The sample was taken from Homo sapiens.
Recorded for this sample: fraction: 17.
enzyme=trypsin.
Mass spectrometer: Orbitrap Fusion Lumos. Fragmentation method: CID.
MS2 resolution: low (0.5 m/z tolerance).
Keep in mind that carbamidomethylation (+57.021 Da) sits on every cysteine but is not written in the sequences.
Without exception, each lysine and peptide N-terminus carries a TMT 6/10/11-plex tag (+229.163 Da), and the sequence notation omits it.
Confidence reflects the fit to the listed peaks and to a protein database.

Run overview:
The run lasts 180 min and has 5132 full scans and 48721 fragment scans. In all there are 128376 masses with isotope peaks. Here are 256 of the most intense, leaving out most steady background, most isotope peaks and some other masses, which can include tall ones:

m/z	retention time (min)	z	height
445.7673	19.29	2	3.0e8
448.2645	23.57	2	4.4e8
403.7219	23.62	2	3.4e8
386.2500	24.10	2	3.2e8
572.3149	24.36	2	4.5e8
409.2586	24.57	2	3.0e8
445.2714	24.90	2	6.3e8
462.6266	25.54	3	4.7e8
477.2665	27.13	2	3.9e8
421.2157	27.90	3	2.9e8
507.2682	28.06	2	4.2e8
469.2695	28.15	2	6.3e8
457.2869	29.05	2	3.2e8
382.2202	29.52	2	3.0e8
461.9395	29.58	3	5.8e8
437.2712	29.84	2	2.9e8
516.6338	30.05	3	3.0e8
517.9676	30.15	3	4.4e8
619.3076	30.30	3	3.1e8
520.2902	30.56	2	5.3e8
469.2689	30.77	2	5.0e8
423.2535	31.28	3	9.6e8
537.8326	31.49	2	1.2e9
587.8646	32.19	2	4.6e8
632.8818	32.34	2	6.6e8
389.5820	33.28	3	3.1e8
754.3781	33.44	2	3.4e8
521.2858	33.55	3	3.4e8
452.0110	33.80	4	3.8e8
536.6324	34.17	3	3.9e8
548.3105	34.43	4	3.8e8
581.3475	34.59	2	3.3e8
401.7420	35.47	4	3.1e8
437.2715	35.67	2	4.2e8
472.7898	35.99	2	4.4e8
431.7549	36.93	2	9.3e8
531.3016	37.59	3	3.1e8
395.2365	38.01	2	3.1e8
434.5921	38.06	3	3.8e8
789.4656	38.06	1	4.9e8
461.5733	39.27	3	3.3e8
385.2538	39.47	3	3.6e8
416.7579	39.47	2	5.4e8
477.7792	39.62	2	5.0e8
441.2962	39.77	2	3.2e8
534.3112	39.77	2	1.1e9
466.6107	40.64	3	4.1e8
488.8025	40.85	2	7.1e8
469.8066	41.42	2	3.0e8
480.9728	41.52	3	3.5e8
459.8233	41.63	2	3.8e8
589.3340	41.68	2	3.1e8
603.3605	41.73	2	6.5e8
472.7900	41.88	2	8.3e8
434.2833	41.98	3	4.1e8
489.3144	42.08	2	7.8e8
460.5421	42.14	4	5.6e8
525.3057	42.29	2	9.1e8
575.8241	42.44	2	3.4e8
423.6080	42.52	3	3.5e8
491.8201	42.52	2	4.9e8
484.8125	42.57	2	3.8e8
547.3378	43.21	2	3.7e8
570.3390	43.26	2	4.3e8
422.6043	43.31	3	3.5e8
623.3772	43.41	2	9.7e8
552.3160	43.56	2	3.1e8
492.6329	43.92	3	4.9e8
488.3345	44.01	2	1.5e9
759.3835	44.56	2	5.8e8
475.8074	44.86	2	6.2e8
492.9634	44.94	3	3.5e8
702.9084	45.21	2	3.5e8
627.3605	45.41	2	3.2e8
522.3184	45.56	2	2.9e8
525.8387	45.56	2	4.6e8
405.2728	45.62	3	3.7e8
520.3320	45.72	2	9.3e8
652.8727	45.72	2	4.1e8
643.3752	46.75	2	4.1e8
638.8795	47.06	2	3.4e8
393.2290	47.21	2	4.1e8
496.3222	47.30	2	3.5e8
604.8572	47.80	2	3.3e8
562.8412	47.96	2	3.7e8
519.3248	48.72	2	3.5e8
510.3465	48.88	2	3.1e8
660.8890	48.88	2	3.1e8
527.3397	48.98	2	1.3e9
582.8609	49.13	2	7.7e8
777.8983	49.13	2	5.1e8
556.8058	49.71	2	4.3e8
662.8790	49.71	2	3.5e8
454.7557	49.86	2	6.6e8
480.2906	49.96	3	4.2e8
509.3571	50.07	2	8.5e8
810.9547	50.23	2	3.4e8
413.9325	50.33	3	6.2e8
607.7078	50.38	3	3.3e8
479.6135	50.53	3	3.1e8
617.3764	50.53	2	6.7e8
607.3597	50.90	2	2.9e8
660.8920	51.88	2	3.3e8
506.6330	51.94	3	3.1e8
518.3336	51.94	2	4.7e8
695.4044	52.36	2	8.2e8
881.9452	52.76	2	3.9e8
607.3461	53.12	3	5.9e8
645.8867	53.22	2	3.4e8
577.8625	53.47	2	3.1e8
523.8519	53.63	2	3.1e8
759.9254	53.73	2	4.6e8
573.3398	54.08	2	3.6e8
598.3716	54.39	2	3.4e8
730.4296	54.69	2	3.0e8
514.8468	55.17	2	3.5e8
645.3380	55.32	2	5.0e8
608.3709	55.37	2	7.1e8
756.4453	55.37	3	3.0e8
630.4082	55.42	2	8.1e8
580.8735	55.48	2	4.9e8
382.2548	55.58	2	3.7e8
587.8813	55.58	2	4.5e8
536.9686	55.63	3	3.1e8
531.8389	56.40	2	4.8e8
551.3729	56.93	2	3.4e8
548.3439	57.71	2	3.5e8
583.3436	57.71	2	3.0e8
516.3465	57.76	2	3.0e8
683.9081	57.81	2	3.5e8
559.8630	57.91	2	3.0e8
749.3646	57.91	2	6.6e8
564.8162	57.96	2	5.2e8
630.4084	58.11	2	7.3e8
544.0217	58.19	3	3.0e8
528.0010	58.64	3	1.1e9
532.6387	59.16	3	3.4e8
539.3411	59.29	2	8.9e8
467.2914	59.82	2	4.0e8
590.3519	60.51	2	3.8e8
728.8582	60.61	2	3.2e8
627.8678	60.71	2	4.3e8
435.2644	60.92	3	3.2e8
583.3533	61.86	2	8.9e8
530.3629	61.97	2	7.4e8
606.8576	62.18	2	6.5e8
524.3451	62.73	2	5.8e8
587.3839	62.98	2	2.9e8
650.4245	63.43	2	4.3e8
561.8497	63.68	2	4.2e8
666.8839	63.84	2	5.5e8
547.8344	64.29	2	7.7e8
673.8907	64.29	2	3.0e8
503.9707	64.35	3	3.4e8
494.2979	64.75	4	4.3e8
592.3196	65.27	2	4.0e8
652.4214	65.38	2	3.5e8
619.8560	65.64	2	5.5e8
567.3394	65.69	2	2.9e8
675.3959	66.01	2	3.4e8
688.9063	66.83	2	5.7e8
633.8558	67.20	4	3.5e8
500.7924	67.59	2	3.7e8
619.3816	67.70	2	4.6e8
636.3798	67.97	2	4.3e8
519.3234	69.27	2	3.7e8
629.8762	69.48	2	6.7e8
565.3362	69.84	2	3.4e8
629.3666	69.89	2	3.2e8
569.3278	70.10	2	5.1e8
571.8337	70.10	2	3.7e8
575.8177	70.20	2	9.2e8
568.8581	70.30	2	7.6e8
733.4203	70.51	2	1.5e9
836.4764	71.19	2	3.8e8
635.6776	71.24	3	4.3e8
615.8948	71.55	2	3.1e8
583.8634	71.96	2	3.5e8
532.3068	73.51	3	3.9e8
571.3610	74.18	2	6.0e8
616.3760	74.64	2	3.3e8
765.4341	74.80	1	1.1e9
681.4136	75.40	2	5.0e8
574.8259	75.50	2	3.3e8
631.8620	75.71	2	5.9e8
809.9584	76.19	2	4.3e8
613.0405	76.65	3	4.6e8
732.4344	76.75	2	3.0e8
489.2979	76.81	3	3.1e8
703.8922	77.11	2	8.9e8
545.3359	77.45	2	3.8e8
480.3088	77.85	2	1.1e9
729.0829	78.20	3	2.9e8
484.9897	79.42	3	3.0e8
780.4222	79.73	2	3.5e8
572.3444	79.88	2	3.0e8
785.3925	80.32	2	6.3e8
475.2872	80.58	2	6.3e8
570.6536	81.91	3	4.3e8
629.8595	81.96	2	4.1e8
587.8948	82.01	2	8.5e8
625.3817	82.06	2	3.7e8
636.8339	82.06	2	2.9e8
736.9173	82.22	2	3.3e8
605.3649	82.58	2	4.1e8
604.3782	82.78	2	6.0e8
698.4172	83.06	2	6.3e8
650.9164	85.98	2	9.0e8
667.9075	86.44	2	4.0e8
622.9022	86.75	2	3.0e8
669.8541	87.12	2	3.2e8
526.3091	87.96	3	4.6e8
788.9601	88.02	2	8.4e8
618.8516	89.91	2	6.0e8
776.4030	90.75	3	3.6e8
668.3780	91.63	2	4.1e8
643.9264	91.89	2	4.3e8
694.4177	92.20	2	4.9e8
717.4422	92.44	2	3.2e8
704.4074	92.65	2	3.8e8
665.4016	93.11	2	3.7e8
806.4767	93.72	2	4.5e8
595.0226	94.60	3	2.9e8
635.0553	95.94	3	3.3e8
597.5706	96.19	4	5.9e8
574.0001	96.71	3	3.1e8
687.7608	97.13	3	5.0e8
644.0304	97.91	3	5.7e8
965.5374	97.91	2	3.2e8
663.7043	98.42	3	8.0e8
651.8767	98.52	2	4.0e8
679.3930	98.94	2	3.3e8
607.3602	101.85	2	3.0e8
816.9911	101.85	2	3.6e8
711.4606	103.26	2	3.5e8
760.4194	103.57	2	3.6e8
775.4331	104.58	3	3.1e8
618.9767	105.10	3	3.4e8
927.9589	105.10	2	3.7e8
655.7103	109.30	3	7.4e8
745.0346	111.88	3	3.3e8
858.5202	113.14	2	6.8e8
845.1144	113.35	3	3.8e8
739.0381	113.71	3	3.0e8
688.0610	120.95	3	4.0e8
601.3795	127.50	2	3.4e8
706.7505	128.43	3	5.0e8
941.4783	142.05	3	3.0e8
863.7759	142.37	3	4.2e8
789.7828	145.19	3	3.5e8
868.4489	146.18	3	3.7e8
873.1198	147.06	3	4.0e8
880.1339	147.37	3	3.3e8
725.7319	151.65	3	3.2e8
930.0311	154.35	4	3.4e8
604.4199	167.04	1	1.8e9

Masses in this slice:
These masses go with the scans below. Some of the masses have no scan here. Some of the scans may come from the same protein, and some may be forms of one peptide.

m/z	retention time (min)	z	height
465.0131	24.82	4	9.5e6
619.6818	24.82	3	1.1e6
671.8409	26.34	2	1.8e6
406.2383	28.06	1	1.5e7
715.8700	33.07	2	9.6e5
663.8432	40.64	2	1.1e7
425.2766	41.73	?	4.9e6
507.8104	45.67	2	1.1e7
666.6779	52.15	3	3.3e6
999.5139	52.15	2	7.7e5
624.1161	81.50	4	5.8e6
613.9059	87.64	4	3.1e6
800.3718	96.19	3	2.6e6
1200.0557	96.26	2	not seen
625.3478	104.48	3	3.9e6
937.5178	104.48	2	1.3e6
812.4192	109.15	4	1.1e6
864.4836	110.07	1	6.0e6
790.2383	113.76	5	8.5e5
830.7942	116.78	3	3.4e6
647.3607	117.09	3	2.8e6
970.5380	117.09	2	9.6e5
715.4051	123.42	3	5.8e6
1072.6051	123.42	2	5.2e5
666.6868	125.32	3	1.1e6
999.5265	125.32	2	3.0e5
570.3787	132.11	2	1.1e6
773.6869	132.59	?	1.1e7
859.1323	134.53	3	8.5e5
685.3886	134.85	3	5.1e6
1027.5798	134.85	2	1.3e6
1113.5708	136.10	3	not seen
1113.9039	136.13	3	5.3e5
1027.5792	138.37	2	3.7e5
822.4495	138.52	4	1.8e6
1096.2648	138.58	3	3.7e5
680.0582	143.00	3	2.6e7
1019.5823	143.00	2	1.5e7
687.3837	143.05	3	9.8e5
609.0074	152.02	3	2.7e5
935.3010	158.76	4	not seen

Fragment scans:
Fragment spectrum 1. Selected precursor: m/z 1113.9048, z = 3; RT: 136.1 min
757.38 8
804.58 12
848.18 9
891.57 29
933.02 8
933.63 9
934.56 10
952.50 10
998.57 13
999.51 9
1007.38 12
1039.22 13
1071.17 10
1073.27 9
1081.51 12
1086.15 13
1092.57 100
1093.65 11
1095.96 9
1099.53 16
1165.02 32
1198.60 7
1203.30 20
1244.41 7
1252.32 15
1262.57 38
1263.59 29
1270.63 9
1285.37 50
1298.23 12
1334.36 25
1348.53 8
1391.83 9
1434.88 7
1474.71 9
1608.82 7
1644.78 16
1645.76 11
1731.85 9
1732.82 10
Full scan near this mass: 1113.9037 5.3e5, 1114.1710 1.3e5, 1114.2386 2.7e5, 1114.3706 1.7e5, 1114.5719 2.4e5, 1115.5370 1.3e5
What it could be:
1) LSEEYTFYPDAVSPLQASILQLQHGM(+15.99)R at M+1, very likely
Protein: Midasin (MDN1, Q9NU22)
Peak annotations: y6 = 757.38; y8 = 998.57; y10 = 1198.60; y14++ = 804.58; y15++ = 848.18; y17++ = 933.02; y19++ = 1039.22; b6 = 952.50; b7 = 1099.53; b8 = 1262.57; b10 = 1474.71; b12 = 1644.78; b13 = 1731.85; b17++ = 1071.17; b22++ = 1348.53; b7-H2O = 1081.51; y8 M+1 = 999.51; b8 M+1 = 1263.59; b12 M+1 = 1645.76; b13 M+1 = 1732.82

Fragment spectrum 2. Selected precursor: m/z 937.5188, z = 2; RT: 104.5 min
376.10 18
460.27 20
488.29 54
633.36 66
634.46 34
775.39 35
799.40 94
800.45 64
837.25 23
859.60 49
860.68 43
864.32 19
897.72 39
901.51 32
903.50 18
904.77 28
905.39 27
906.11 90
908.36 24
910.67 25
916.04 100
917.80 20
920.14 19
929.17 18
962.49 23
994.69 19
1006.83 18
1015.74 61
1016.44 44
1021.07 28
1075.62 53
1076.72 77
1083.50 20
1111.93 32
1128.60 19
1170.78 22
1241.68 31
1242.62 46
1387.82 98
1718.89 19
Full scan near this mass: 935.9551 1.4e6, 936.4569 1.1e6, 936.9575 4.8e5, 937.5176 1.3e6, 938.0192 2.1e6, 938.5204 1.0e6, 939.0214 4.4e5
What it could be:
1) EEPVDTDLIWAK, near certain
Protein: Calpain-15 (CAPN15, O75808)
Peak annotations: y3 = 633.36; y5 = 859.60; y7 = 1075.62; b2 = 488.29; b5 = 799.40; b8 = 1128.60; b9 = 1241.68; a2 = 460.27; y3 M+1 = 634.46

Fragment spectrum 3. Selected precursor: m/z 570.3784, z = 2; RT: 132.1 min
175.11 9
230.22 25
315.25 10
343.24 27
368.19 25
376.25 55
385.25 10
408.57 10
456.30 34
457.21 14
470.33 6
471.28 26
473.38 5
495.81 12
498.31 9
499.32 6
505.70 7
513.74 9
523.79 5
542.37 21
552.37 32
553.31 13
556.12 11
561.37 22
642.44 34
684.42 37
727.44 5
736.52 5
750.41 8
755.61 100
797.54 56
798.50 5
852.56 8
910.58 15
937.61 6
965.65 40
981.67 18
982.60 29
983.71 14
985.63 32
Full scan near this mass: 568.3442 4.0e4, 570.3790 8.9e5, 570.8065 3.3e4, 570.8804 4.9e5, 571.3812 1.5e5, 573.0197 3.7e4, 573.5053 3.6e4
What it could be:
1) LIWLPLR, near certain
Protein: Midasin (MDN1, Q9NU22)
Peak annotations: y1 = 175.11; y3 = 385.25; y4 = 498.31; y5 = 684.42; y6 = 797.54; b1 = 343.24; b2 = 456.30; b3 = 642.44; b4 = 755.61; b5 = 852.56; b6 = 965.65; y3-NH3 = 368.19; a1 = 315.25; a4 = 727.44; a6 = 937.61; parent-H2O++ = 561.37; b2 M+1 = 457.21; y6 M+1 = 798.50

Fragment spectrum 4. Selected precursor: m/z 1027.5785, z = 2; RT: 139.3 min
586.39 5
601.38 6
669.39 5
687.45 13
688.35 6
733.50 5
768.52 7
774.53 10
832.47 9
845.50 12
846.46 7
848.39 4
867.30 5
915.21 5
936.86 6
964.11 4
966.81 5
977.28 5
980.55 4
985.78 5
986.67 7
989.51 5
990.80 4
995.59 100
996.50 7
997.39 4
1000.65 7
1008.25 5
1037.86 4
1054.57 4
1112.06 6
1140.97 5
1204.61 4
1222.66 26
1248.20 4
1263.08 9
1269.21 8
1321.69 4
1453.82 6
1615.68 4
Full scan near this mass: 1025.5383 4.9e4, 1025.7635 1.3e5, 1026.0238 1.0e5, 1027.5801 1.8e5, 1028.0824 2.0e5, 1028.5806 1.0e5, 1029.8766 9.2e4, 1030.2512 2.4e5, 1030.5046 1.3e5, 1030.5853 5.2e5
What it could be:
1) LSGVM(+15.99)VPAPIQDLEALR, very likely
Protein: Ataxin-10 (ATXN10, Q9UBB4)
Peak annotations: y5 = 601.38; y9 = 1054.57; y11 = 1222.66; b4 = 586.39; b5 = 733.50; b6 = 832.47; b8 = 1000.65; b12 = 1453.82; y11-H2O = 1204.61

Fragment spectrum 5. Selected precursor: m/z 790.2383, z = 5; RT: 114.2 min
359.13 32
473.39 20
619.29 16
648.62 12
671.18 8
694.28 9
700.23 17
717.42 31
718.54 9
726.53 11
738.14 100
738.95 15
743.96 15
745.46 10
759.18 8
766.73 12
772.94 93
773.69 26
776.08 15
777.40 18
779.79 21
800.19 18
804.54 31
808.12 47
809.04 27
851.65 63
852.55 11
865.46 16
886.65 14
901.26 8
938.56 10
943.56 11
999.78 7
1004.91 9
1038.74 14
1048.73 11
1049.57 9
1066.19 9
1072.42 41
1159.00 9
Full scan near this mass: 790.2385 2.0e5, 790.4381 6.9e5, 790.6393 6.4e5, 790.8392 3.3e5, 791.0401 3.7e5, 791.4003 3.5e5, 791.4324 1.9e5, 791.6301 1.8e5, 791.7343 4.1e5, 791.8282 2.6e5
What it could be: no confident match

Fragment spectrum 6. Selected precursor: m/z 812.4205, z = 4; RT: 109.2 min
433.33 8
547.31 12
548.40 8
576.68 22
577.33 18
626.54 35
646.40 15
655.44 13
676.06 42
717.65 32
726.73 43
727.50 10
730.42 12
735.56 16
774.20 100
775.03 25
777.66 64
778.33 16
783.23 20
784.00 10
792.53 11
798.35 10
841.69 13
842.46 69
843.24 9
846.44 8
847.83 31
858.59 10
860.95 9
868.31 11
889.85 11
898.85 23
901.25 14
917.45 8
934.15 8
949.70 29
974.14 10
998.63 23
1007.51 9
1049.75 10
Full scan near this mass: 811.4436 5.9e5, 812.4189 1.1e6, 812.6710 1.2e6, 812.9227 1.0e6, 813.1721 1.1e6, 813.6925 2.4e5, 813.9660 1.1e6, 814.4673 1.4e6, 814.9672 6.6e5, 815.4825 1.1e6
What it could be:
1) SIPQPDGEVVVTLEPCEGAETYVNGK, very likely
Protein: Kinesin-like protein KIF1C (KIF1C, O43896)
Peak annotations: y2 = 433.33; y3 = 547.31; y4 = 646.40; y12++ = 777.66; y14++ = 898.85; y16++ = 998.63; b4 = 655.44; b10++ = 626.54; b11++ = 676.06; b13++ = 783.23; b14++ = 847.83; y5-NH3 = 792.53; b13-H2O++ = 774.20

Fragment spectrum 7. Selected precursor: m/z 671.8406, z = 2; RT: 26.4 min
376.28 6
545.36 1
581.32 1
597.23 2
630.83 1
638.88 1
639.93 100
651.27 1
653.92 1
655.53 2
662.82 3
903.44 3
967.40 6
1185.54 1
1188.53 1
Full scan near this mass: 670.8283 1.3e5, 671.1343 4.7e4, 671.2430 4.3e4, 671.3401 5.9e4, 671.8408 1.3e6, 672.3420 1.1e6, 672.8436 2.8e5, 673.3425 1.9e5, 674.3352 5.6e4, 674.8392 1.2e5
What it could be:
1) SVEM(+15.99)CDK, very likely
Protein: KN motif and ankyrin repeat domain-containing protein 1 (KANK1, Q14678)
Peak annotations: y1 = 376.28; y3 = 651.27; b6 = 967.40; parent-H2O++ = 662.82

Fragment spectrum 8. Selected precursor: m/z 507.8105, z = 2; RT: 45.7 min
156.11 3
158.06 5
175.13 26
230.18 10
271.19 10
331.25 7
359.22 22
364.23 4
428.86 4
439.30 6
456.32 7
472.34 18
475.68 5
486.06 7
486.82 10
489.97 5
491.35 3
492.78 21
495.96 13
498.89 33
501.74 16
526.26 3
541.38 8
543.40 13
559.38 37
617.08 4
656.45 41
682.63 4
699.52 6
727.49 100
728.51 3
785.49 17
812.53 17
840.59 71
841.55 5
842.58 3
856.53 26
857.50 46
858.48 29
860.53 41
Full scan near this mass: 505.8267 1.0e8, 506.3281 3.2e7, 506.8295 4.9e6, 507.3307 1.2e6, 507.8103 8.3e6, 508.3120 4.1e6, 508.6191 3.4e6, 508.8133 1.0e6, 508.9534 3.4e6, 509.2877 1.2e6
What it could be:
1) ELSPALR, near certain
Protein: Midasin (MDN1, Q9NU22)
Peak annotations: y1 = 175.13; y4 = 456.32; y5 = 543.40; y6 = 656.45; b2 = 472.34; b3 = 559.38; b5 = 727.49; b6 = 840.59; y1-NH3 = 158.06; y2-NH3 = 271.19; y4-NH3 = 439.30; y5-NH3 = 526.26; b3-H2O = 541.38; a1 = 331.25; a5 = 699.52; a6 = 812.53; b1 or y3 = 359.22; parent-H2O++ = 498.89; b5 M+1 = 728.51; b6 M+1 = 841.55

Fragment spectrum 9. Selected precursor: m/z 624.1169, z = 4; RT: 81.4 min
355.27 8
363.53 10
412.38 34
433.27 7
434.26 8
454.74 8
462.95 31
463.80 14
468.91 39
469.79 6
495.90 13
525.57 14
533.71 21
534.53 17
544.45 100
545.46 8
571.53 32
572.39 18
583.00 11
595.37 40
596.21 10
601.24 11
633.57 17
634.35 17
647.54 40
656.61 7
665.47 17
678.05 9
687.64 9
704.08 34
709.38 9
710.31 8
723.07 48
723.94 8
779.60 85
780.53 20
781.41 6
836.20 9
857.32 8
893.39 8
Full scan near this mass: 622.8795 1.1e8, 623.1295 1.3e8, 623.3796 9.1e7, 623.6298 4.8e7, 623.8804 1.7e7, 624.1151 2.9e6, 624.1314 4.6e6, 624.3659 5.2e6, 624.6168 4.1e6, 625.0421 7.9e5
What it could be:
1) IATGHNIIDELPPCKK, near certain
Protein: Synaptophysin-like protein 1 (SYPL1, Q16563)
Peak annotations: y4++ = 495.90; y7++ = 665.47; y8++ = 723.07; y9++ = 779.60; y10++ = 836.20; b5 = 709.38; b5++ = 355.27; b6++ = 412.38; b7++ = 468.91; b8++ = 525.57; b9++ = 583.00; b10++ = 647.54; b11++ = 704.08; y5++ or a4 = 544.45; y3 or y11++ = 893.39

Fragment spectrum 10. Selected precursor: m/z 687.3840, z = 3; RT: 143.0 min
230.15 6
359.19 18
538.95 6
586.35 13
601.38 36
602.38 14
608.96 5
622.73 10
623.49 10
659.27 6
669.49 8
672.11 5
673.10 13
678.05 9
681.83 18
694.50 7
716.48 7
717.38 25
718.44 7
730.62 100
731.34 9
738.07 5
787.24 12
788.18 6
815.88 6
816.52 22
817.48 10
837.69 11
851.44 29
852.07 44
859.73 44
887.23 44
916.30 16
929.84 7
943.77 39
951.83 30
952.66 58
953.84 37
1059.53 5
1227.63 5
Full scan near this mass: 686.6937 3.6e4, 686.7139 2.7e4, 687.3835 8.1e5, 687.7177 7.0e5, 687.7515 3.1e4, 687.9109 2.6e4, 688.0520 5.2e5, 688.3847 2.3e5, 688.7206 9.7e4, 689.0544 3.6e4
What it could be:
1) LSGVMVPAPIQDLEALR plus a sodium ion in place of a proton (+21.982 Da), site not determined, very likely
Protein: Ataxin-10 (ATXN10, Q9UBB4)
Peak annotations: y3 = 359.19; y5 = 601.38; y9++ = 538.95; y11++ = 622.73; y13++ = 738.07; y15++ = 815.88; y16++ = 859.73; b4 = 586.35; b5 = 717.38; b6 = 816.52; b12++ = 730.62; b14++ = 851.44; b15++ = 887.23; b16++ = 943.77; y9-NH3 = 1059.53; y11-NH3 = 1227.63; b13++ or y14++ = 787.24; y5 M+1 = 602.38; b5 M+1 = 718.44; b6 M+1 = 817.48

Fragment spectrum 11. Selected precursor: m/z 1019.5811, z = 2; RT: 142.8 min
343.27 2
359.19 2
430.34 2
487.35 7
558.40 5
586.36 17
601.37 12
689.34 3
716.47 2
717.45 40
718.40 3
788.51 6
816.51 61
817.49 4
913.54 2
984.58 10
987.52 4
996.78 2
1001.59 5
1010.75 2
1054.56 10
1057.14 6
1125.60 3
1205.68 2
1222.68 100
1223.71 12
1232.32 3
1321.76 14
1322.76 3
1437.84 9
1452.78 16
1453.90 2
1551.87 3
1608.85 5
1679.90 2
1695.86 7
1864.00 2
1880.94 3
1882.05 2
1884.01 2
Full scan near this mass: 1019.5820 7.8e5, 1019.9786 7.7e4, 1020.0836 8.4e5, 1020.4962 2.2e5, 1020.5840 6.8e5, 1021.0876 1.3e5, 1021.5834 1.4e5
Compared with scan 4, this peptide measures about 15.99 Da lighter. Shared peaks include that scan's b4, y5, y9 and y11. Shifted by that mass: scan 4's b5 to 717.45, b6 to 816.51, b8 to 984.58, b12 to 1437.84.
What it could be:
1) LSGVMVPAPIQDLEALR, near certain
Protein: Ataxin-10 (ATXN10, Q9UBB4)
Peak annotations: y3 = 359.19; y5 = 601.37; y6 = 716.47; y9 = 1054.56; y10 = 1125.60; y11 = 1222.68; y12 = 1321.76; y13 = 1452.78; y14 = 1551.87; y15 = 1608.85; y16 = 1695.86; b1 = 343.27; b2 = 430.34; b3 = 487.35; b4 = 586.36; b5 = 717.45; b6 = 816.51; b7 = 913.54; b8 = 984.58; b11 = 1322.76; b12 = 1437.84; b14 = 1679.90; b16 = 1864.00; y11-NH3 = 1205.68; a4 = 558.40; a5 = 689.34; a6 = 788.51; parent-H2O++ = 1010.75; b5 M+1 = 718.40; b6 M+1 = 817.49; y11 M+1 = 1223.71; y13 M+1 = 1453.90

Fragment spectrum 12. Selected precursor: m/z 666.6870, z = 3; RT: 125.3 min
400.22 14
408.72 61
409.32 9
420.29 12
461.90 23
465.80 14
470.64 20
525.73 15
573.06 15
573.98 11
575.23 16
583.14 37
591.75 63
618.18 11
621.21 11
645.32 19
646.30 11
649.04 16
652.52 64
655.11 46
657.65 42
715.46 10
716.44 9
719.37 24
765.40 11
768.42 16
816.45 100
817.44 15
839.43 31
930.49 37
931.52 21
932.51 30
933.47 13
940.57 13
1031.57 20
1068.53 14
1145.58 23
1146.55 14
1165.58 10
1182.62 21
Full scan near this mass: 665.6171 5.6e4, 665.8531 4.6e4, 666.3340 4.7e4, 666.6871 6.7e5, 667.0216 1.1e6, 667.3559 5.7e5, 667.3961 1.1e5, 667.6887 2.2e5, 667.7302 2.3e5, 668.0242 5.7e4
What it could be:
1) FMLFATQNPPGLYGGR, very likely
Protein: Midasin (MDN1, Q9NU22)
Peak annotations: y7 = 719.37; y8 = 816.45; y8++ = 408.72; y9 = 930.49; y9++ = 465.80; b4 = 768.42; b5 = 839.43; b6 = 940.57; b7 = 1068.53; b8 = 1182.62; b8++ = 591.75; b8-NH3 = 1165.58; b8-H2O++ = 583.14; y8 M+1 = 817.44; y9 M+1 = 931.52

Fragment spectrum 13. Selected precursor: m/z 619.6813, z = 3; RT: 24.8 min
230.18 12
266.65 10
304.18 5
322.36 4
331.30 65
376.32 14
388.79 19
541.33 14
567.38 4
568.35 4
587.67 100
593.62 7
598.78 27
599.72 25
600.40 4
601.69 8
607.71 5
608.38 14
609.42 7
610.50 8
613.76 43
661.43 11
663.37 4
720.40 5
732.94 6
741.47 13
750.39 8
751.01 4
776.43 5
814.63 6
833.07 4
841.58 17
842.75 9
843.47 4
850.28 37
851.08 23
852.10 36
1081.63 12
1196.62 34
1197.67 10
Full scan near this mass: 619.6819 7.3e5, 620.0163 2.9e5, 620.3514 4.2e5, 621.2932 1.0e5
What it could be:
1) YSEKDDERK, near certain
Protein: Soluble calcium-activated nucleotidase 1 (CANT1, Q8WVQ1)
Peak annotations: y1 = 376.32; y2++ = 266.65; y3 = 661.43; y3++ = 331.30; y4 = 776.43; y4++ = 388.79; b5 = 1081.63; b5++ = 541.33; b6 = 1196.62; b6++ = 598.78; b7++ = 663.37; b8++ = 741.47; parent-H2O+++ = 613.76; b6 M+1 = 1197.67

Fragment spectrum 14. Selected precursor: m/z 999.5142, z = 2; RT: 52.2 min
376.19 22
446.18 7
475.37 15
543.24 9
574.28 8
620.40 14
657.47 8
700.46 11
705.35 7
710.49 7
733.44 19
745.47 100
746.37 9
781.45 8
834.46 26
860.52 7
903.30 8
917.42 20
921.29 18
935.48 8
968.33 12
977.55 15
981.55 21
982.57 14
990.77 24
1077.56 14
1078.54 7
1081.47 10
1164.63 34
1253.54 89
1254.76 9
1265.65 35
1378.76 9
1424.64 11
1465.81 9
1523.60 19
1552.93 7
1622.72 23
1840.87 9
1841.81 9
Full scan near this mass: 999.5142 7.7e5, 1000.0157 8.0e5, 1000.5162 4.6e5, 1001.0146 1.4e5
What it could be:
1) DTSSITSCGDGNVVK, near certain
Protein: Nuclear receptor coactivator 3 (NCOA3, Q9Y6Q9)
Peak annotations: y1 = 376.19; y2 = 475.37; y5 = 745.47; y6 = 860.52; y7 = 917.42; y8 = 1077.56; y9 = 1164.63; y10 = 1265.65; y11 = 1378.76; y12 = 1465.81; y13 = 1552.93; b2 = 446.18; b4 = 620.40; b5 = 733.44; b6 = 834.46; b8 = 1081.47; b10 = 1253.54; b12 = 1424.64; b13 = 1523.60; b14 = 1622.72; a5 = 705.35; parent-H2O++ = 990.77; y5 M+1 = 746.37; y8 M+1 = 1078.54

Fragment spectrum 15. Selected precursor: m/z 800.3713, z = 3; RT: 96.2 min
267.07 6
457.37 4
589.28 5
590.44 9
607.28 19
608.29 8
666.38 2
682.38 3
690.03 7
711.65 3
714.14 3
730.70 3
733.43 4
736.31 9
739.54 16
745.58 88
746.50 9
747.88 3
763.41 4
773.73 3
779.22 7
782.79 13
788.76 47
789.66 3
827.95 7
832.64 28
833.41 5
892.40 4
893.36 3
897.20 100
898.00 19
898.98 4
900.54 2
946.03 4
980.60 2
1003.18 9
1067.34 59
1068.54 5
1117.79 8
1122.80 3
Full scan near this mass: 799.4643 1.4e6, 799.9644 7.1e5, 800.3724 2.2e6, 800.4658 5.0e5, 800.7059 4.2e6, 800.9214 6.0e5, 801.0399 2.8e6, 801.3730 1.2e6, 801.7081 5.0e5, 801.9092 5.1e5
What it could be:
1) NIPQMSFDDTEREPDQTF, near certain
Protein: PITH domain-containing protein 1 (PITHD1, Q9GZP4)
Peak annotations: y2 = 267.07; y5 = 607.28; y6 = 736.31; y7 = 892.40; b2 = 457.37; b4 = 682.38; b6 = 900.54; b10++ = 690.03; b12++ = 832.64; b13++ = 897.20; b15++ = 1003.18; b16++ = 1067.34; b17++ = 1117.79; y5-H2O = 589.28; b11-H2O++ = 745.58; y5 M+1 = 608.29; y7 M+1 = 893.36

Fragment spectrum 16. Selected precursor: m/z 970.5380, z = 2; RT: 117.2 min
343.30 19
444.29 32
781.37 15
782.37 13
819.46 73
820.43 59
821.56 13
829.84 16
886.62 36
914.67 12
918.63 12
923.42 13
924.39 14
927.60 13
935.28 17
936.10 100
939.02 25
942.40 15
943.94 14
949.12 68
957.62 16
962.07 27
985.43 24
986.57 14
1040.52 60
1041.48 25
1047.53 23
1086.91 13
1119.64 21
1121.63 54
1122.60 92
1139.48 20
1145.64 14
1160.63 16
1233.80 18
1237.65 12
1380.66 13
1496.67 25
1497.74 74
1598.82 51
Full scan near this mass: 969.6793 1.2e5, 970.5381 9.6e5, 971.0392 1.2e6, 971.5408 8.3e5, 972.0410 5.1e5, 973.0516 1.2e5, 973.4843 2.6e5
What it could be:
1) ITPYDVQLGYSVLSR, very likely
Protein: Midasin (MDN1, Q9NU22)
Peak annotations: y7 = 781.37; y10 = 1121.63; y13 = 1496.67; b1 = 343.30; b2 = 444.29; b5 = 819.46; b6 = 918.63

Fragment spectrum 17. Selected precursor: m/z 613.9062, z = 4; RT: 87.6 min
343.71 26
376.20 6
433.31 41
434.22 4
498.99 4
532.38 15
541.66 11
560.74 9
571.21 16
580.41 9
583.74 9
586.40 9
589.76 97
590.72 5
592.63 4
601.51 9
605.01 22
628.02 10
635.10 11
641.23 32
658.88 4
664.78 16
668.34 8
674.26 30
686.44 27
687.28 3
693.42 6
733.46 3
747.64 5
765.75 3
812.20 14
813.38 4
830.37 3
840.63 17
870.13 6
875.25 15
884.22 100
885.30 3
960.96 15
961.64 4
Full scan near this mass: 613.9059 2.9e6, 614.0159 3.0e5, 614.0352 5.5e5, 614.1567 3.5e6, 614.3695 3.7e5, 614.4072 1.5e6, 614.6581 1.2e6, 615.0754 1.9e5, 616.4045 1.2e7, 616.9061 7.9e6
What it could be:
1) LKKPILLEGSPGVGK, near certain
Protein: Midasin (MDN1, Q9NU22)
Peak annotations: y1 = 376.20; y2 = 433.31; y3 = 532.38; y5 = 686.44; y5++ = 343.71; y7 = 830.37; b7++ = 747.64; b8++ = 812.20; b9++ = 840.63; b9+++ = 560.74; b10++ = 884.22; b10+++ = 589.76; b12++ = 960.96; b12+++ = 641.23; b13+++ = 674.26; b10-H2O++ = 875.25; y2 M+1 = 434.22; y5 M+1 = 687.28

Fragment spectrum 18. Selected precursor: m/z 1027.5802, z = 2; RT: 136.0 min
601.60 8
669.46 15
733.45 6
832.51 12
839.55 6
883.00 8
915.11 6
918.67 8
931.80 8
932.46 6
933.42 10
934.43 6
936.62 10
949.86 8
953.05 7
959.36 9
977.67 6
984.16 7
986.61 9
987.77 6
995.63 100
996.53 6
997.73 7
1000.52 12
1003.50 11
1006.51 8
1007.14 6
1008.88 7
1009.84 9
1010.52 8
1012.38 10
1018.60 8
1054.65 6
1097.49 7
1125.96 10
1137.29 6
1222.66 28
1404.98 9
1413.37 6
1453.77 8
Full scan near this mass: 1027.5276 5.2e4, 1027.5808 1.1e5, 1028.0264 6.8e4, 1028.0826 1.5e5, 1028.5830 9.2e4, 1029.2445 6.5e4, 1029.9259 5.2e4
The same precursor as scan 4, but 3 min earlier. Shared peaks include that scan's b5, b6, b8, b12, y9 and y11.
What it could be:
1) LSGVM(+15.99)VPAPIQDLEALR, very likely
Protein: Ataxin-10 (ATXN10, Q9UBB4)
Peak annotations: y9 = 1054.65; y11 = 1222.66; b5 = 733.45; b6 = 832.51; b8 = 1000.52; b9 = 1097.49; b12 = 1453.77; parent-H2O++ = 1018.60

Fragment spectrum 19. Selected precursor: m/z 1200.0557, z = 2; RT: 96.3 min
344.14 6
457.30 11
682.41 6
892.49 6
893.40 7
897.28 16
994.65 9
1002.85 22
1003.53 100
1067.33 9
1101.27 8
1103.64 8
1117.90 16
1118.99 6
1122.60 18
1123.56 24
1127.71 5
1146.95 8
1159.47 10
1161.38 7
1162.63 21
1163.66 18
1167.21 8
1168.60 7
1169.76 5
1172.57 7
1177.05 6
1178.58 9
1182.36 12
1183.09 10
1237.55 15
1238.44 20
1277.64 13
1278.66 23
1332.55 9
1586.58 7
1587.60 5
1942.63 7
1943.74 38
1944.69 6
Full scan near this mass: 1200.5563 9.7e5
The same neutral mass as scan 15, in a different charge state and at about the same time. Shared peaks include that scan's b2, b4, b13++, b16++ and y7.
What it could be:
1) NIPQMSFDDTEREPDQTF, near certain
Protein: PITH domain-containing protein 1 (PITHD1, Q9GZP4)
Peak annotations: y7 = 892.49; y9 = 1122.60; y10 = 1237.55; y13 = 1586.58; b1 = 344.14; b2 = 457.30; b4 = 682.41; b8 = 1162.63; b9 = 1277.64; b13++ = 897.28; b16++ = 1067.33; b8 M+1 = 1163.66; y13 M+1 = 1587.60

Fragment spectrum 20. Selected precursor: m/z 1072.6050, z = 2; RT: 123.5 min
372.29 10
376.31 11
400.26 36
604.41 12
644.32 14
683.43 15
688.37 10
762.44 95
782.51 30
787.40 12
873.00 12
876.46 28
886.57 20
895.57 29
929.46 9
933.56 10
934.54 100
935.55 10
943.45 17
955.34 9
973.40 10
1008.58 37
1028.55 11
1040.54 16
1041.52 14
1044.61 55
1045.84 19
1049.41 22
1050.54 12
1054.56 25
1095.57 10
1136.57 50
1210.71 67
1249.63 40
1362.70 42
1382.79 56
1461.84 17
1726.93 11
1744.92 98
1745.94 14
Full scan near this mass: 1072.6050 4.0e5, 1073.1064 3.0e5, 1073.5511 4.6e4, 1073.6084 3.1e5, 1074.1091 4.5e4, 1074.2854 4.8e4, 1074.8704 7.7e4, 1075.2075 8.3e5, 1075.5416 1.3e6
What it could be:
1) AVPWVILSDGDGTVEK, near certain
Protein: Soluble calcium-activated nucleotidase 1 (CANT1, Q8WVQ1)
Peak annotations: y1 = 376.31; y3 = 604.41; y5 = 762.44; y7 = 934.54; y8 = 1049.41; y9 = 1136.57; y10 = 1249.63; y11 = 1362.70; y12 = 1461.84; y14 = 1744.92; y14++ = 873.00; b2 = 400.26; b4 = 683.43; b5 = 782.51; b6 = 895.57; b7 = 1008.58; b8 = 1095.57; b9 = 1210.71; b11 = 1382.79; y4-NH3 = 688.37; y14-H2O = 1726.93; a2 = 372.29; y7 M+1 = 935.55; y8 M+1 = 1050.54; y14 M+1 = 1745.94

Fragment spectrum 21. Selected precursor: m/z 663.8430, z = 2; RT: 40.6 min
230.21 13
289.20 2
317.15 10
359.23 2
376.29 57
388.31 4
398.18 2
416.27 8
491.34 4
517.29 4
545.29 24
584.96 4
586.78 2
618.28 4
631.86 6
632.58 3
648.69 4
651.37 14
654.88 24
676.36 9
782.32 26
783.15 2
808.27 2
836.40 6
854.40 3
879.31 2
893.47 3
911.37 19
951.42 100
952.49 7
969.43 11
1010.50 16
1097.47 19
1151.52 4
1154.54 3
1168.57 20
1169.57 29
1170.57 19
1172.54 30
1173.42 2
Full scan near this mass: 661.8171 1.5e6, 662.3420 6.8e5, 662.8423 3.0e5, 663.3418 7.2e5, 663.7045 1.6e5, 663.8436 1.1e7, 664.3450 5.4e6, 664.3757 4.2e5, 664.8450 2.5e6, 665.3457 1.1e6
Compared with scan 7, the neutral mass is about 16.00 Da lighter. Recurring here: scan 7's y1 and y3. Shifted by that mass: scan 7's b6 to 951.42.
What it could be:
1) SVEMCDK, near certain
Protein: KN motif and ankyrin repeat domain-containing protein 1 (KANK1, Q14678)
Peak annotations: y1 = 376.29; y2 = 491.34; y3 = 651.37; y4 = 782.32; y5 = 911.37; y6 = 1010.50; b1 = 317.15; b2 = 416.27; b3 = 545.29; b4 = 676.36; b5 = 836.40; b6 = 951.42; y1-NH3 = 359.23; y5-H2O = 893.47; b2-H2O = 398.18; a1 = 289.20; a2 = 388.31; a3 = 517.29; parent-H2O++ = 654.88; y4 M+1 = 783.15; b6 M+1 = 952.49

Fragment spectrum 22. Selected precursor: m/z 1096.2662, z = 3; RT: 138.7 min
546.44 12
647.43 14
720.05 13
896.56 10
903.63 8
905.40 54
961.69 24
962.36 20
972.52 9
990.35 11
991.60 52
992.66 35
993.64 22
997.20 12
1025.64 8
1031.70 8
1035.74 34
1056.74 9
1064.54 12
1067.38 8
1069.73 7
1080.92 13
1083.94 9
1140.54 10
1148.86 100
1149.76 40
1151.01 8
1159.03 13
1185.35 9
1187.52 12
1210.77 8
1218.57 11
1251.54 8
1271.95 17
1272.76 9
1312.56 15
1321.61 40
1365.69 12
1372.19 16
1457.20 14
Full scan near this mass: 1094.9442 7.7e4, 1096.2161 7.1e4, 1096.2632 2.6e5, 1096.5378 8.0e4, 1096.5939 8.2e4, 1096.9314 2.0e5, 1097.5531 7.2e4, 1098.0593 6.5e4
What it could be:
1) SKFVESDADEELLFNIPFTGNVK, very likely
Protein: PITH domain-containing protein 1 (PITHD1, Q9GZP4)
Peak annotations: y7 = 991.60; y9 = 1218.57; y10 = 1365.69; b7 = 1251.54; b12++ = 905.40; b13++ = 961.69; b16++ = 1148.86; b19++ = 1321.61; b4-NH3 = 903.63; b5-H2O = 1031.70; y7 M+1 = 992.66

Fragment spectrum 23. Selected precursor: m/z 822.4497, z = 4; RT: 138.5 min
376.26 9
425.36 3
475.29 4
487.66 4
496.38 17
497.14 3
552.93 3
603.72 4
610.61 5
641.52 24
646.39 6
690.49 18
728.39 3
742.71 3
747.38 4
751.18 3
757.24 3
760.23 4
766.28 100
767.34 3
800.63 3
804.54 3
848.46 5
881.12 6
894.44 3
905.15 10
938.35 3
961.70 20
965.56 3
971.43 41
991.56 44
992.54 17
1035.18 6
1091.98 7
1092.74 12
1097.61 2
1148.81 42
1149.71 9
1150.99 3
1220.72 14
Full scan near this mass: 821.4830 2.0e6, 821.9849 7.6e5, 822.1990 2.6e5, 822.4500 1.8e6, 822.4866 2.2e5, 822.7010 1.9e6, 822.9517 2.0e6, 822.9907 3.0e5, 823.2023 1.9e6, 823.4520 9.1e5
The same neutral mass as scan 22, at another charge and at about the same time. The peaks in common include that scan's b12++, b13++, b16++ and y7.
What it could be:
1) SKFVESDADEELLFNIPFTGNVK, near certain
Protein: PITH domain-containing protein 1 (PITHD1, Q9GZP4)
Peak annotations: y1 = 376.26; y2 = 475.29; y4 = 646.39; y5 = 747.38; y6 = 894.44; y7 = 991.56; y7++ = 496.38; y8++ = 552.93; b11++ = 848.46; b12++ = 905.15; b13++ = 961.70; b14++ = 1035.18; b15++ = 1091.98; b16++ = 1148.81; b3-NH3 = 804.54; y7 M+1 = 992.54

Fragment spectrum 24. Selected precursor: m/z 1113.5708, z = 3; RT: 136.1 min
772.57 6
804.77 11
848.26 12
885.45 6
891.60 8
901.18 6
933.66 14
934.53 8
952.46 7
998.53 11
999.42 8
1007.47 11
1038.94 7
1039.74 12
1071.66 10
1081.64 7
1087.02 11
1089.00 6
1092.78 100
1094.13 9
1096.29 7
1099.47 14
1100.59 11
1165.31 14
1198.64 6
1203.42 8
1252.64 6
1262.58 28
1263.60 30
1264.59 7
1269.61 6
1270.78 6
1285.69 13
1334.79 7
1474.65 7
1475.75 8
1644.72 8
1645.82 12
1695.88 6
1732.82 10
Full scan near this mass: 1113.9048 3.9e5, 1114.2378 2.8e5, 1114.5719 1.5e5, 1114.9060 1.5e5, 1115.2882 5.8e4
What it could be:
1) LSEEYTFYPDAVSPLQASILQLQHGM(+15.99)R, very likely
Protein: Midasin (MDN1, Q9NU22)
Peak annotations: y7 = 885.45; y8 = 998.53; y10 = 1198.64; y11 = 1269.61; y14++ = 804.77; y15++ = 848.26; y19++ = 1038.94; b6 = 952.46; b7 = 1099.47; b8 = 1262.58; b10 = 1474.65; b12 = 1644.72; y11-NH3 = 1252.64; b7-H2O = 1081.64; y8 M+1 = 999.42; b7 M+1 = 1100.59; y11 M+1 = 1270.78; b10 M+1 = 1475.75

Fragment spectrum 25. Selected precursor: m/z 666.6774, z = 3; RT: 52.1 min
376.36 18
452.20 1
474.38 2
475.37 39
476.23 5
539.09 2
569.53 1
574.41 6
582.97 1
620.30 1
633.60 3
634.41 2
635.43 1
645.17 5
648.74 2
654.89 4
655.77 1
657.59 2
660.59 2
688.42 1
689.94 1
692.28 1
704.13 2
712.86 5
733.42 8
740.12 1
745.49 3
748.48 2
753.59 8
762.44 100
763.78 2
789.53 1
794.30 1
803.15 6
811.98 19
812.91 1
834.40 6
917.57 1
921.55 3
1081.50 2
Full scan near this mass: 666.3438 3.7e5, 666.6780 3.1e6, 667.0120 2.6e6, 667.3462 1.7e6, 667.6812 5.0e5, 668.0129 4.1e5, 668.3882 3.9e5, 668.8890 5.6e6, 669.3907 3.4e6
The same neutral mass as scan 14, in a different charge state and at about the same time. Shared peaks include that scan's b6, b8, y1, y2, y5 and y7.
What it could be:
1) DTSSITSCGDGNVVK, near certain
Protein: Nuclear receptor coactivator 3 (NCOA3, Q9Y6Q9)
Peak annotations: y1 = 376.36; y2 = 475.37; y3 = 574.41; y5 = 745.49; y7 = 917.57; y10++ = 633.60; b6 = 834.40; b7 = 921.55; b8 = 1081.50; b12++ = 712.86; b13++ = 762.44; b14++ = 811.98; b13-H2O++ = 753.59; y2 M+1 = 476.23

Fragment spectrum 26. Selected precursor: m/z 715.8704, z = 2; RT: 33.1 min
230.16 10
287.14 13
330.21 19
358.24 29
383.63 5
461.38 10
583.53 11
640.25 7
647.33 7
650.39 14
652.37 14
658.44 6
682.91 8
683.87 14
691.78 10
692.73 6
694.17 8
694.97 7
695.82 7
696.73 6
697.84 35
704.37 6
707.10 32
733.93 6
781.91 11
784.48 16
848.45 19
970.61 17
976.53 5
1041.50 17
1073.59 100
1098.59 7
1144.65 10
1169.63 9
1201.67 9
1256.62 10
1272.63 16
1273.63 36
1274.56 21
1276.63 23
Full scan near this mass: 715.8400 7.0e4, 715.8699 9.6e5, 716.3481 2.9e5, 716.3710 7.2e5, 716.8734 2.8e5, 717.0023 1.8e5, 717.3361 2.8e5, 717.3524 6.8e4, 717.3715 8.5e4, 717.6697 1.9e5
What it could be:
1) GAPQGSGWAGASR, near certain
Protein: Calpain-15 (CAPN15, O75808)
Peak annotations: y5 = 461.38; y6 = 647.33; y7 = 704.37; y9 = 848.45; y10 = 976.53; y11 = 1073.59; y12 = 1144.65; b1 = 287.14; b2 = 358.24; b4 = 583.53; b5 = 640.25; b7 = 784.48; b8 = 970.61; b9 = 1041.50; b10 = 1098.59; b11 = 1169.63; b12 = 1256.62; a2 = 330.21; parent-H2O++ = 707.10

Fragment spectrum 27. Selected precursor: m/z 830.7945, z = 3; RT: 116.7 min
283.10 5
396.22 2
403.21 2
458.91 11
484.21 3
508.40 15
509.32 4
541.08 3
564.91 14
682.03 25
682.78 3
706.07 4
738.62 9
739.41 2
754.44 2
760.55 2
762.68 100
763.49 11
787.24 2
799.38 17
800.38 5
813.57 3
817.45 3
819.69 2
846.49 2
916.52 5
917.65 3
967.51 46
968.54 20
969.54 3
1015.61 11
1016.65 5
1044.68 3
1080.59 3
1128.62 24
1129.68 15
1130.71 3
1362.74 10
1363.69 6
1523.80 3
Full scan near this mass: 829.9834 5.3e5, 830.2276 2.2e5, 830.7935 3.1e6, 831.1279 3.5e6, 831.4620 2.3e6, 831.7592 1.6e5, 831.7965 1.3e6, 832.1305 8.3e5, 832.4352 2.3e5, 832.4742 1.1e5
What it could be:
1) VTAVCGVVLPGQLPAPGELGGNR, very likely
Protein: Midasin (MDN1, Q9NU22)
Peak annotations: y4 = 403.21; y8 = 799.38; y10 = 967.51; y10++ = 484.21; y11 = 1080.59; y11++ = 541.08; y14 = 1362.74; y14++ = 682.03; y15++ = 738.62; b5 = 760.55; b6 = 817.45; b7 = 916.52; b7++ = 458.91; b8 = 1015.61; b8++ = 508.40; b9 = 1128.62; b9++ = 564.91; b12++ = 706.07; b13 = 1523.80; b13++ = 762.68; b15++ = 846.49; b19++ = 1044.68; y8 M+1 = 800.38; b7 M+1 = 917.65; y10 M+1 = 968.54; b8 M+1 = 1016.65; b9 M+1 = 1129.68; y14 M+1 = 1363.69

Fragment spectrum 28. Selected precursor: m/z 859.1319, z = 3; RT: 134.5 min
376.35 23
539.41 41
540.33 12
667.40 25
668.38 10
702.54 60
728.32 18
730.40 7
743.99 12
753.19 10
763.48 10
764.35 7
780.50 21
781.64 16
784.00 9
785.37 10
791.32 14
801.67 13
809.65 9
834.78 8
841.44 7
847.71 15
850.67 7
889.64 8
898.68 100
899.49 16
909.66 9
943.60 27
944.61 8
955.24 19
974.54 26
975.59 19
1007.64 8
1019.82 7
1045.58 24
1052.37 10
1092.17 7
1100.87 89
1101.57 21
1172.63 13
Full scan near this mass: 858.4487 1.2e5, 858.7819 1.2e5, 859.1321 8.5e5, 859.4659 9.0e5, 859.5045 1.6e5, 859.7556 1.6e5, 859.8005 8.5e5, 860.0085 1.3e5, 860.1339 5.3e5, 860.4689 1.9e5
What it could be:
1) DGNIVFVSENVTQYLQYK, near certain
Protein: Nuclear receptor coactivator 3 (NCOA3, Q9Y6Q9)
Peak annotations: y1 = 376.35; y2 = 539.41; y3 = 667.40; y4 = 780.50; y5 = 943.60; y7 = 1172.63; y11++ = 801.67; b5 = 728.32; b7 = 974.54; b11++ = 702.54; b12++ = 753.19; b14++ = 898.68; b15++ = 955.24; b17++ = 1100.87; y4-NH3 = 763.48; b12-H2O++ = 743.99; b14-H2O++ = 889.64; y2 M+1 = 540.33; y3 M+1 = 668.38; y5 M+1 = 944.61; b7 M+1 = 975.59

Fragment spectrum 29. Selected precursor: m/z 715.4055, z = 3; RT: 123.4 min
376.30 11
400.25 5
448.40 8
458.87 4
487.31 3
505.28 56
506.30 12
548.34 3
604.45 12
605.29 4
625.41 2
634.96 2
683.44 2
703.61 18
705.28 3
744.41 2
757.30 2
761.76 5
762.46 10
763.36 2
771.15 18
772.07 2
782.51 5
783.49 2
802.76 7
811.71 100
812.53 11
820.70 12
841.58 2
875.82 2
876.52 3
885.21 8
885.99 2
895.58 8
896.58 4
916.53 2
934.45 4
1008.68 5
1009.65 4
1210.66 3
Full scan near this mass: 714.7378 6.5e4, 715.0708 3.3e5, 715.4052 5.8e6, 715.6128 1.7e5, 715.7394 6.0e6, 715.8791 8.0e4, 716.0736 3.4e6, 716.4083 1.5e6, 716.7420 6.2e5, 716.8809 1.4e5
The same neutral mass as scan 20, in a different charge state and at about the same time. Recurring here: that scan's b5, b6, b7, b9, y1, y3, y5 and y7.
What it could be:
1) AVPWVILSDGDGTVEK, near certain
Protein: Soluble calcium-activated nucleotidase 1 (CANT1, Q8WVQ1)
Peak annotations: y1 = 376.30; y2 = 505.28; y3 = 604.45; y5 = 762.46; y7 = 934.45; b2 = 400.25; b4 = 683.44; b5 = 782.51; b6 = 895.58; b7 = 1008.68; b8++ = 548.34; b9 = 1210.66; b13++ = 771.15; b14++ = 820.70; b15++ = 885.21; y2-H2O = 487.31; y5-H2O = 744.41; y7-H2O = 916.53; b14-H2O++ = 811.71; y2 M+1 = 506.30; y3 M+1 = 605.29; y5 M+1 = 763.36; b5 M+1 = 783.49; b6 M+1 = 896.58; b7 M+1 = 1009.65

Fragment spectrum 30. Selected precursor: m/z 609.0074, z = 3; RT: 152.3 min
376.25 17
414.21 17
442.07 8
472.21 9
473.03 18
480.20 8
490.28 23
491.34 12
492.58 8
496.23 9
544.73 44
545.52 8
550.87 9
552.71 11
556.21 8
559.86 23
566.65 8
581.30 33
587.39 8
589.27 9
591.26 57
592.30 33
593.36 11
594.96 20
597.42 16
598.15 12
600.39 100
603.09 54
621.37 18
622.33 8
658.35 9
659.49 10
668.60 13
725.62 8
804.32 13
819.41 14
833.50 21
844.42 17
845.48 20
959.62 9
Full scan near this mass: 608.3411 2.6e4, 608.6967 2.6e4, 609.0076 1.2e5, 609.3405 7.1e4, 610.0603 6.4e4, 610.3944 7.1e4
What it could be:
1) DILSWVNFMNK, near certain
Protein: Midasin (MDN1, Q9NU22)
Peak annotations: y1 = 376.25; y2 = 490.28; y3 = 621.37; y5++ = 442.07; b4 = 658.35; b5 = 844.42; b9++ = 668.60; b10++ = 725.62; b9-H2O++ = 659.49; b6++ or y2-H2O = 472.21; y3 M+1 = 622.33

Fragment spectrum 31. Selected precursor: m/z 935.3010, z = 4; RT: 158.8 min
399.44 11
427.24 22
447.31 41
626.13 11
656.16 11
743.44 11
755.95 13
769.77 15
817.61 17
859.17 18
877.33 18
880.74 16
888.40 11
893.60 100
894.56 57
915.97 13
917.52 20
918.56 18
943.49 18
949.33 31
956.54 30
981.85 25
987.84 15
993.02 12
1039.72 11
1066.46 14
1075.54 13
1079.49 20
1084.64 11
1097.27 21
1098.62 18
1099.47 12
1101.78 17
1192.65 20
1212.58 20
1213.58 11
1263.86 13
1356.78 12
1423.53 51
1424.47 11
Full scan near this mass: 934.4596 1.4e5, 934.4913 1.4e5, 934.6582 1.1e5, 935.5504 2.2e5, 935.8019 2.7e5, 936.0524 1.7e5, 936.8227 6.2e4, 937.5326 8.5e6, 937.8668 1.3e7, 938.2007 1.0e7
What it could be:
1) QSNALAAAAANPQTLTSFITSLSKPPPLIK, very likely
Protein: Probable JmjC domain-containing histone demethylation protein 2C (JMJD1C, Q15652)
Peak annotations: y6 = 893.60; y6++ = 447.31; y7++ = 626.13; y19++ = 1263.86; y21++ = 1356.78; b5 = 743.44; b8 = 956.54; b10 = 1098.62; b11 = 1212.58; b16++ = 877.33; b24++ = 1423.53; b2-H2O = 427.24; b15-H2O++ = 817.61; y10++ or b14++ = 769.77; y6 M+1 = 894.56; b10 M+1 = 1099.47; b11 M+1 = 1213.58

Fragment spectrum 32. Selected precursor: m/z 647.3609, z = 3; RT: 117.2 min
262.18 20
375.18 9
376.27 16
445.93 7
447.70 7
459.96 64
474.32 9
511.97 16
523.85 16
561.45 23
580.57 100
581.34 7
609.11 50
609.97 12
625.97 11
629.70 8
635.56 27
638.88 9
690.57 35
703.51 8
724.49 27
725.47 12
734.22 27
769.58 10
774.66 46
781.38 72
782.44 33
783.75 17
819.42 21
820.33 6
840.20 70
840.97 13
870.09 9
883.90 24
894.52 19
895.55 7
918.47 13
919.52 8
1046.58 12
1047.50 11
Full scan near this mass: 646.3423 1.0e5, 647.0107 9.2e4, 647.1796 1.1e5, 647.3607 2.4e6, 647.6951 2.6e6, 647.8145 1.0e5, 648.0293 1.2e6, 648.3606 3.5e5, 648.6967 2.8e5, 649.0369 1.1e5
Same neutral mass as scan 16, in a different charge state and at about the same time. Recurring here: that scan's b5, b6 and y7.
What it could be:
1) ITPYDVQLGYSVLSR, near certain
Protein: Midasin (MDN1, Q9NU22)
Peak annotations: y2 = 262.18; y3 = 375.18; y4 = 474.32; y6 = 724.49; y7 = 781.38; y8 = 894.52; y8++ = 447.70; y9++ = 511.97; b5 = 819.42; b6 = 918.47; b6++ = 459.96; b7 = 1046.58; b7++ = 523.85; b8++ = 580.57; b9++ = 609.11; b10++ = 690.57; b11++ = 734.22; b12++ = 783.75; b13++ = 840.20; b14++ = 883.90; b12-H2O++ = 774.66; y10++ or y5 = 561.45; y6 M+1 = 725.47; y7 M+1 = 782.44; b5 M+1 = 820.33; y8 M+1 = 895.55; b6 M+1 = 919.52

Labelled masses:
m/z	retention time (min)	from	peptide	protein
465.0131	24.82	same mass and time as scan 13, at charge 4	YSEKDDERK	CANT1
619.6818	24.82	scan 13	YSEKDDERK	CANT1
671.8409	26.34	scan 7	SVEM(+15.99)CDK	KANK1
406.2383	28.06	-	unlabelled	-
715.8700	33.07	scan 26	GAPQGSGWAGASR	CAPN15
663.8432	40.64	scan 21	SVEMCDK	KANK1
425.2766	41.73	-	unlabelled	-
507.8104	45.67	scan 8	ELSPALR	MDN1
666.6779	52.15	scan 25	DTSSITSCGDGNVVK	NCOA3
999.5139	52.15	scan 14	DTSSITSCGDGNVVK	NCOA3
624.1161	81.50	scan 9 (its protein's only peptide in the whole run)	IATGHNIIDELPPCKK	SYPL1 (rests on one peptide)
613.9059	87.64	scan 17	LKKPILLEGSPGVGK	MDN1
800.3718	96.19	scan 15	NIPQMSFDDTEREPDQTF	PITHD1
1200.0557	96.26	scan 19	NIPQMSFDDTEREPDQTF	PITHD1
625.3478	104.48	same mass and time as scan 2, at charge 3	EEPVDTDLIWAK	CAPN15
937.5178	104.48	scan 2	EEPVDTDLIWAK	CAPN15
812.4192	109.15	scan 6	SIPQPDGEVVVTLEPCEGAETYVNGK	KIF1C
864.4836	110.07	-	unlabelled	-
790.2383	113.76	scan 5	unlabelled	-
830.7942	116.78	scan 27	VTAVCGVVLPGQLPAPGELGGNR	MDN1
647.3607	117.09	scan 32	ITPYDVQLGYSVLSR	MDN1
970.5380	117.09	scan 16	ITPYDVQLGYSVLSR	MDN1
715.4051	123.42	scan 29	AVPWVILSDGDGTVEK	CANT1
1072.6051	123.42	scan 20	AVPWVILSDGDGTVEK	CANT1
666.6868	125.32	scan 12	FMLFATQNPPGLYGGR	MDN1
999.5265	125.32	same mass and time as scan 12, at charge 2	FMLFATQNPPGLYGGR	MDN1
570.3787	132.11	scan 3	LIWLPLR	MDN1
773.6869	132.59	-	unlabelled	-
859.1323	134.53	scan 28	DGNIVFVSENVTQYLQYK	NCOA3
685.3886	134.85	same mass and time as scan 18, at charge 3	LSGVM(+15.99)VPAPIQDLEALR	ATXN10
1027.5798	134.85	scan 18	LSGVM(+15.99)VPAPIQDLEALR	ATXN10
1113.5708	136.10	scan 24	LSEEYTFYPDAVSPLQASILQLQHGM(+15.99)R	MDN1
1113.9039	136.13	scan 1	LSEEYTFYPDAVSPLQASILQLQHGM(+15.99)R at M+1	MDN1
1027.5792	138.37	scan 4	LSGVM(+15.99)VPAPIQDLEALR	ATXN10
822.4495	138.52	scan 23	SKFVESDADEELLFNIPFTGNVK	PITHD1
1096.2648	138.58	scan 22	SKFVESDADEELLFNIPFTGNVK	PITHD1
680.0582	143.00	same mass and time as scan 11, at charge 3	LSGVMVPAPIQDLEALR	ATXN10
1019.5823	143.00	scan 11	LSGVMVPAPIQDLEALR	ATXN10
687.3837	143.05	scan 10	LSGVMVPAPIQDLEALR, carrying a sodium ion in place of a proton (+21.982 Da) at an undetermined site	ATXN10
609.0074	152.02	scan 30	DILSWVNFMNK	MDN1
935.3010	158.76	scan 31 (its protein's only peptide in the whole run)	QSNALAAAAANPQTLTSFITSLSKPPPLIK	JMJD1C (rests on one peptide)

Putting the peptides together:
- Scans 1, 3, 8, 12, 16, 17, 24, 27, 30 and 32: 8 peptides of Midasin (MDN1, Q9NU22). These scans cover residues 267-289, 723-729, 1189-1204, 1531-1537, 1604-1614, 1745-1759, 2013-2027 and 3386-3412 of its 5596 residues.
- Scans 2 and 26: 2 peptides of Calpain-15 (CAPN15, O75808). These scans cover residues 273-285 and 670-681 of its 1086 residues.
- Scans 13, 20 and 29: 2 peptides of Soluble calcium-activated nucleotidase 1 (CANT1, Q8WVQ1). These scans cover residues 195-210 and 307-315 of its 401 residues.
- Scans 14, 25 and 28: 2 peptides of Nuclear receptor coactivator 3 (NCOA3, Q9Y6Q9). These scans cover residues 131-148 and 709-723 of its 1424 residues.
- Scans 15, 19, 22 and 23: 2 peptides of PITH domain-containing protein 1 (PITHD1, Q9GZP4). These scans cover residues 65-87 and 110-127 of its 211 residues.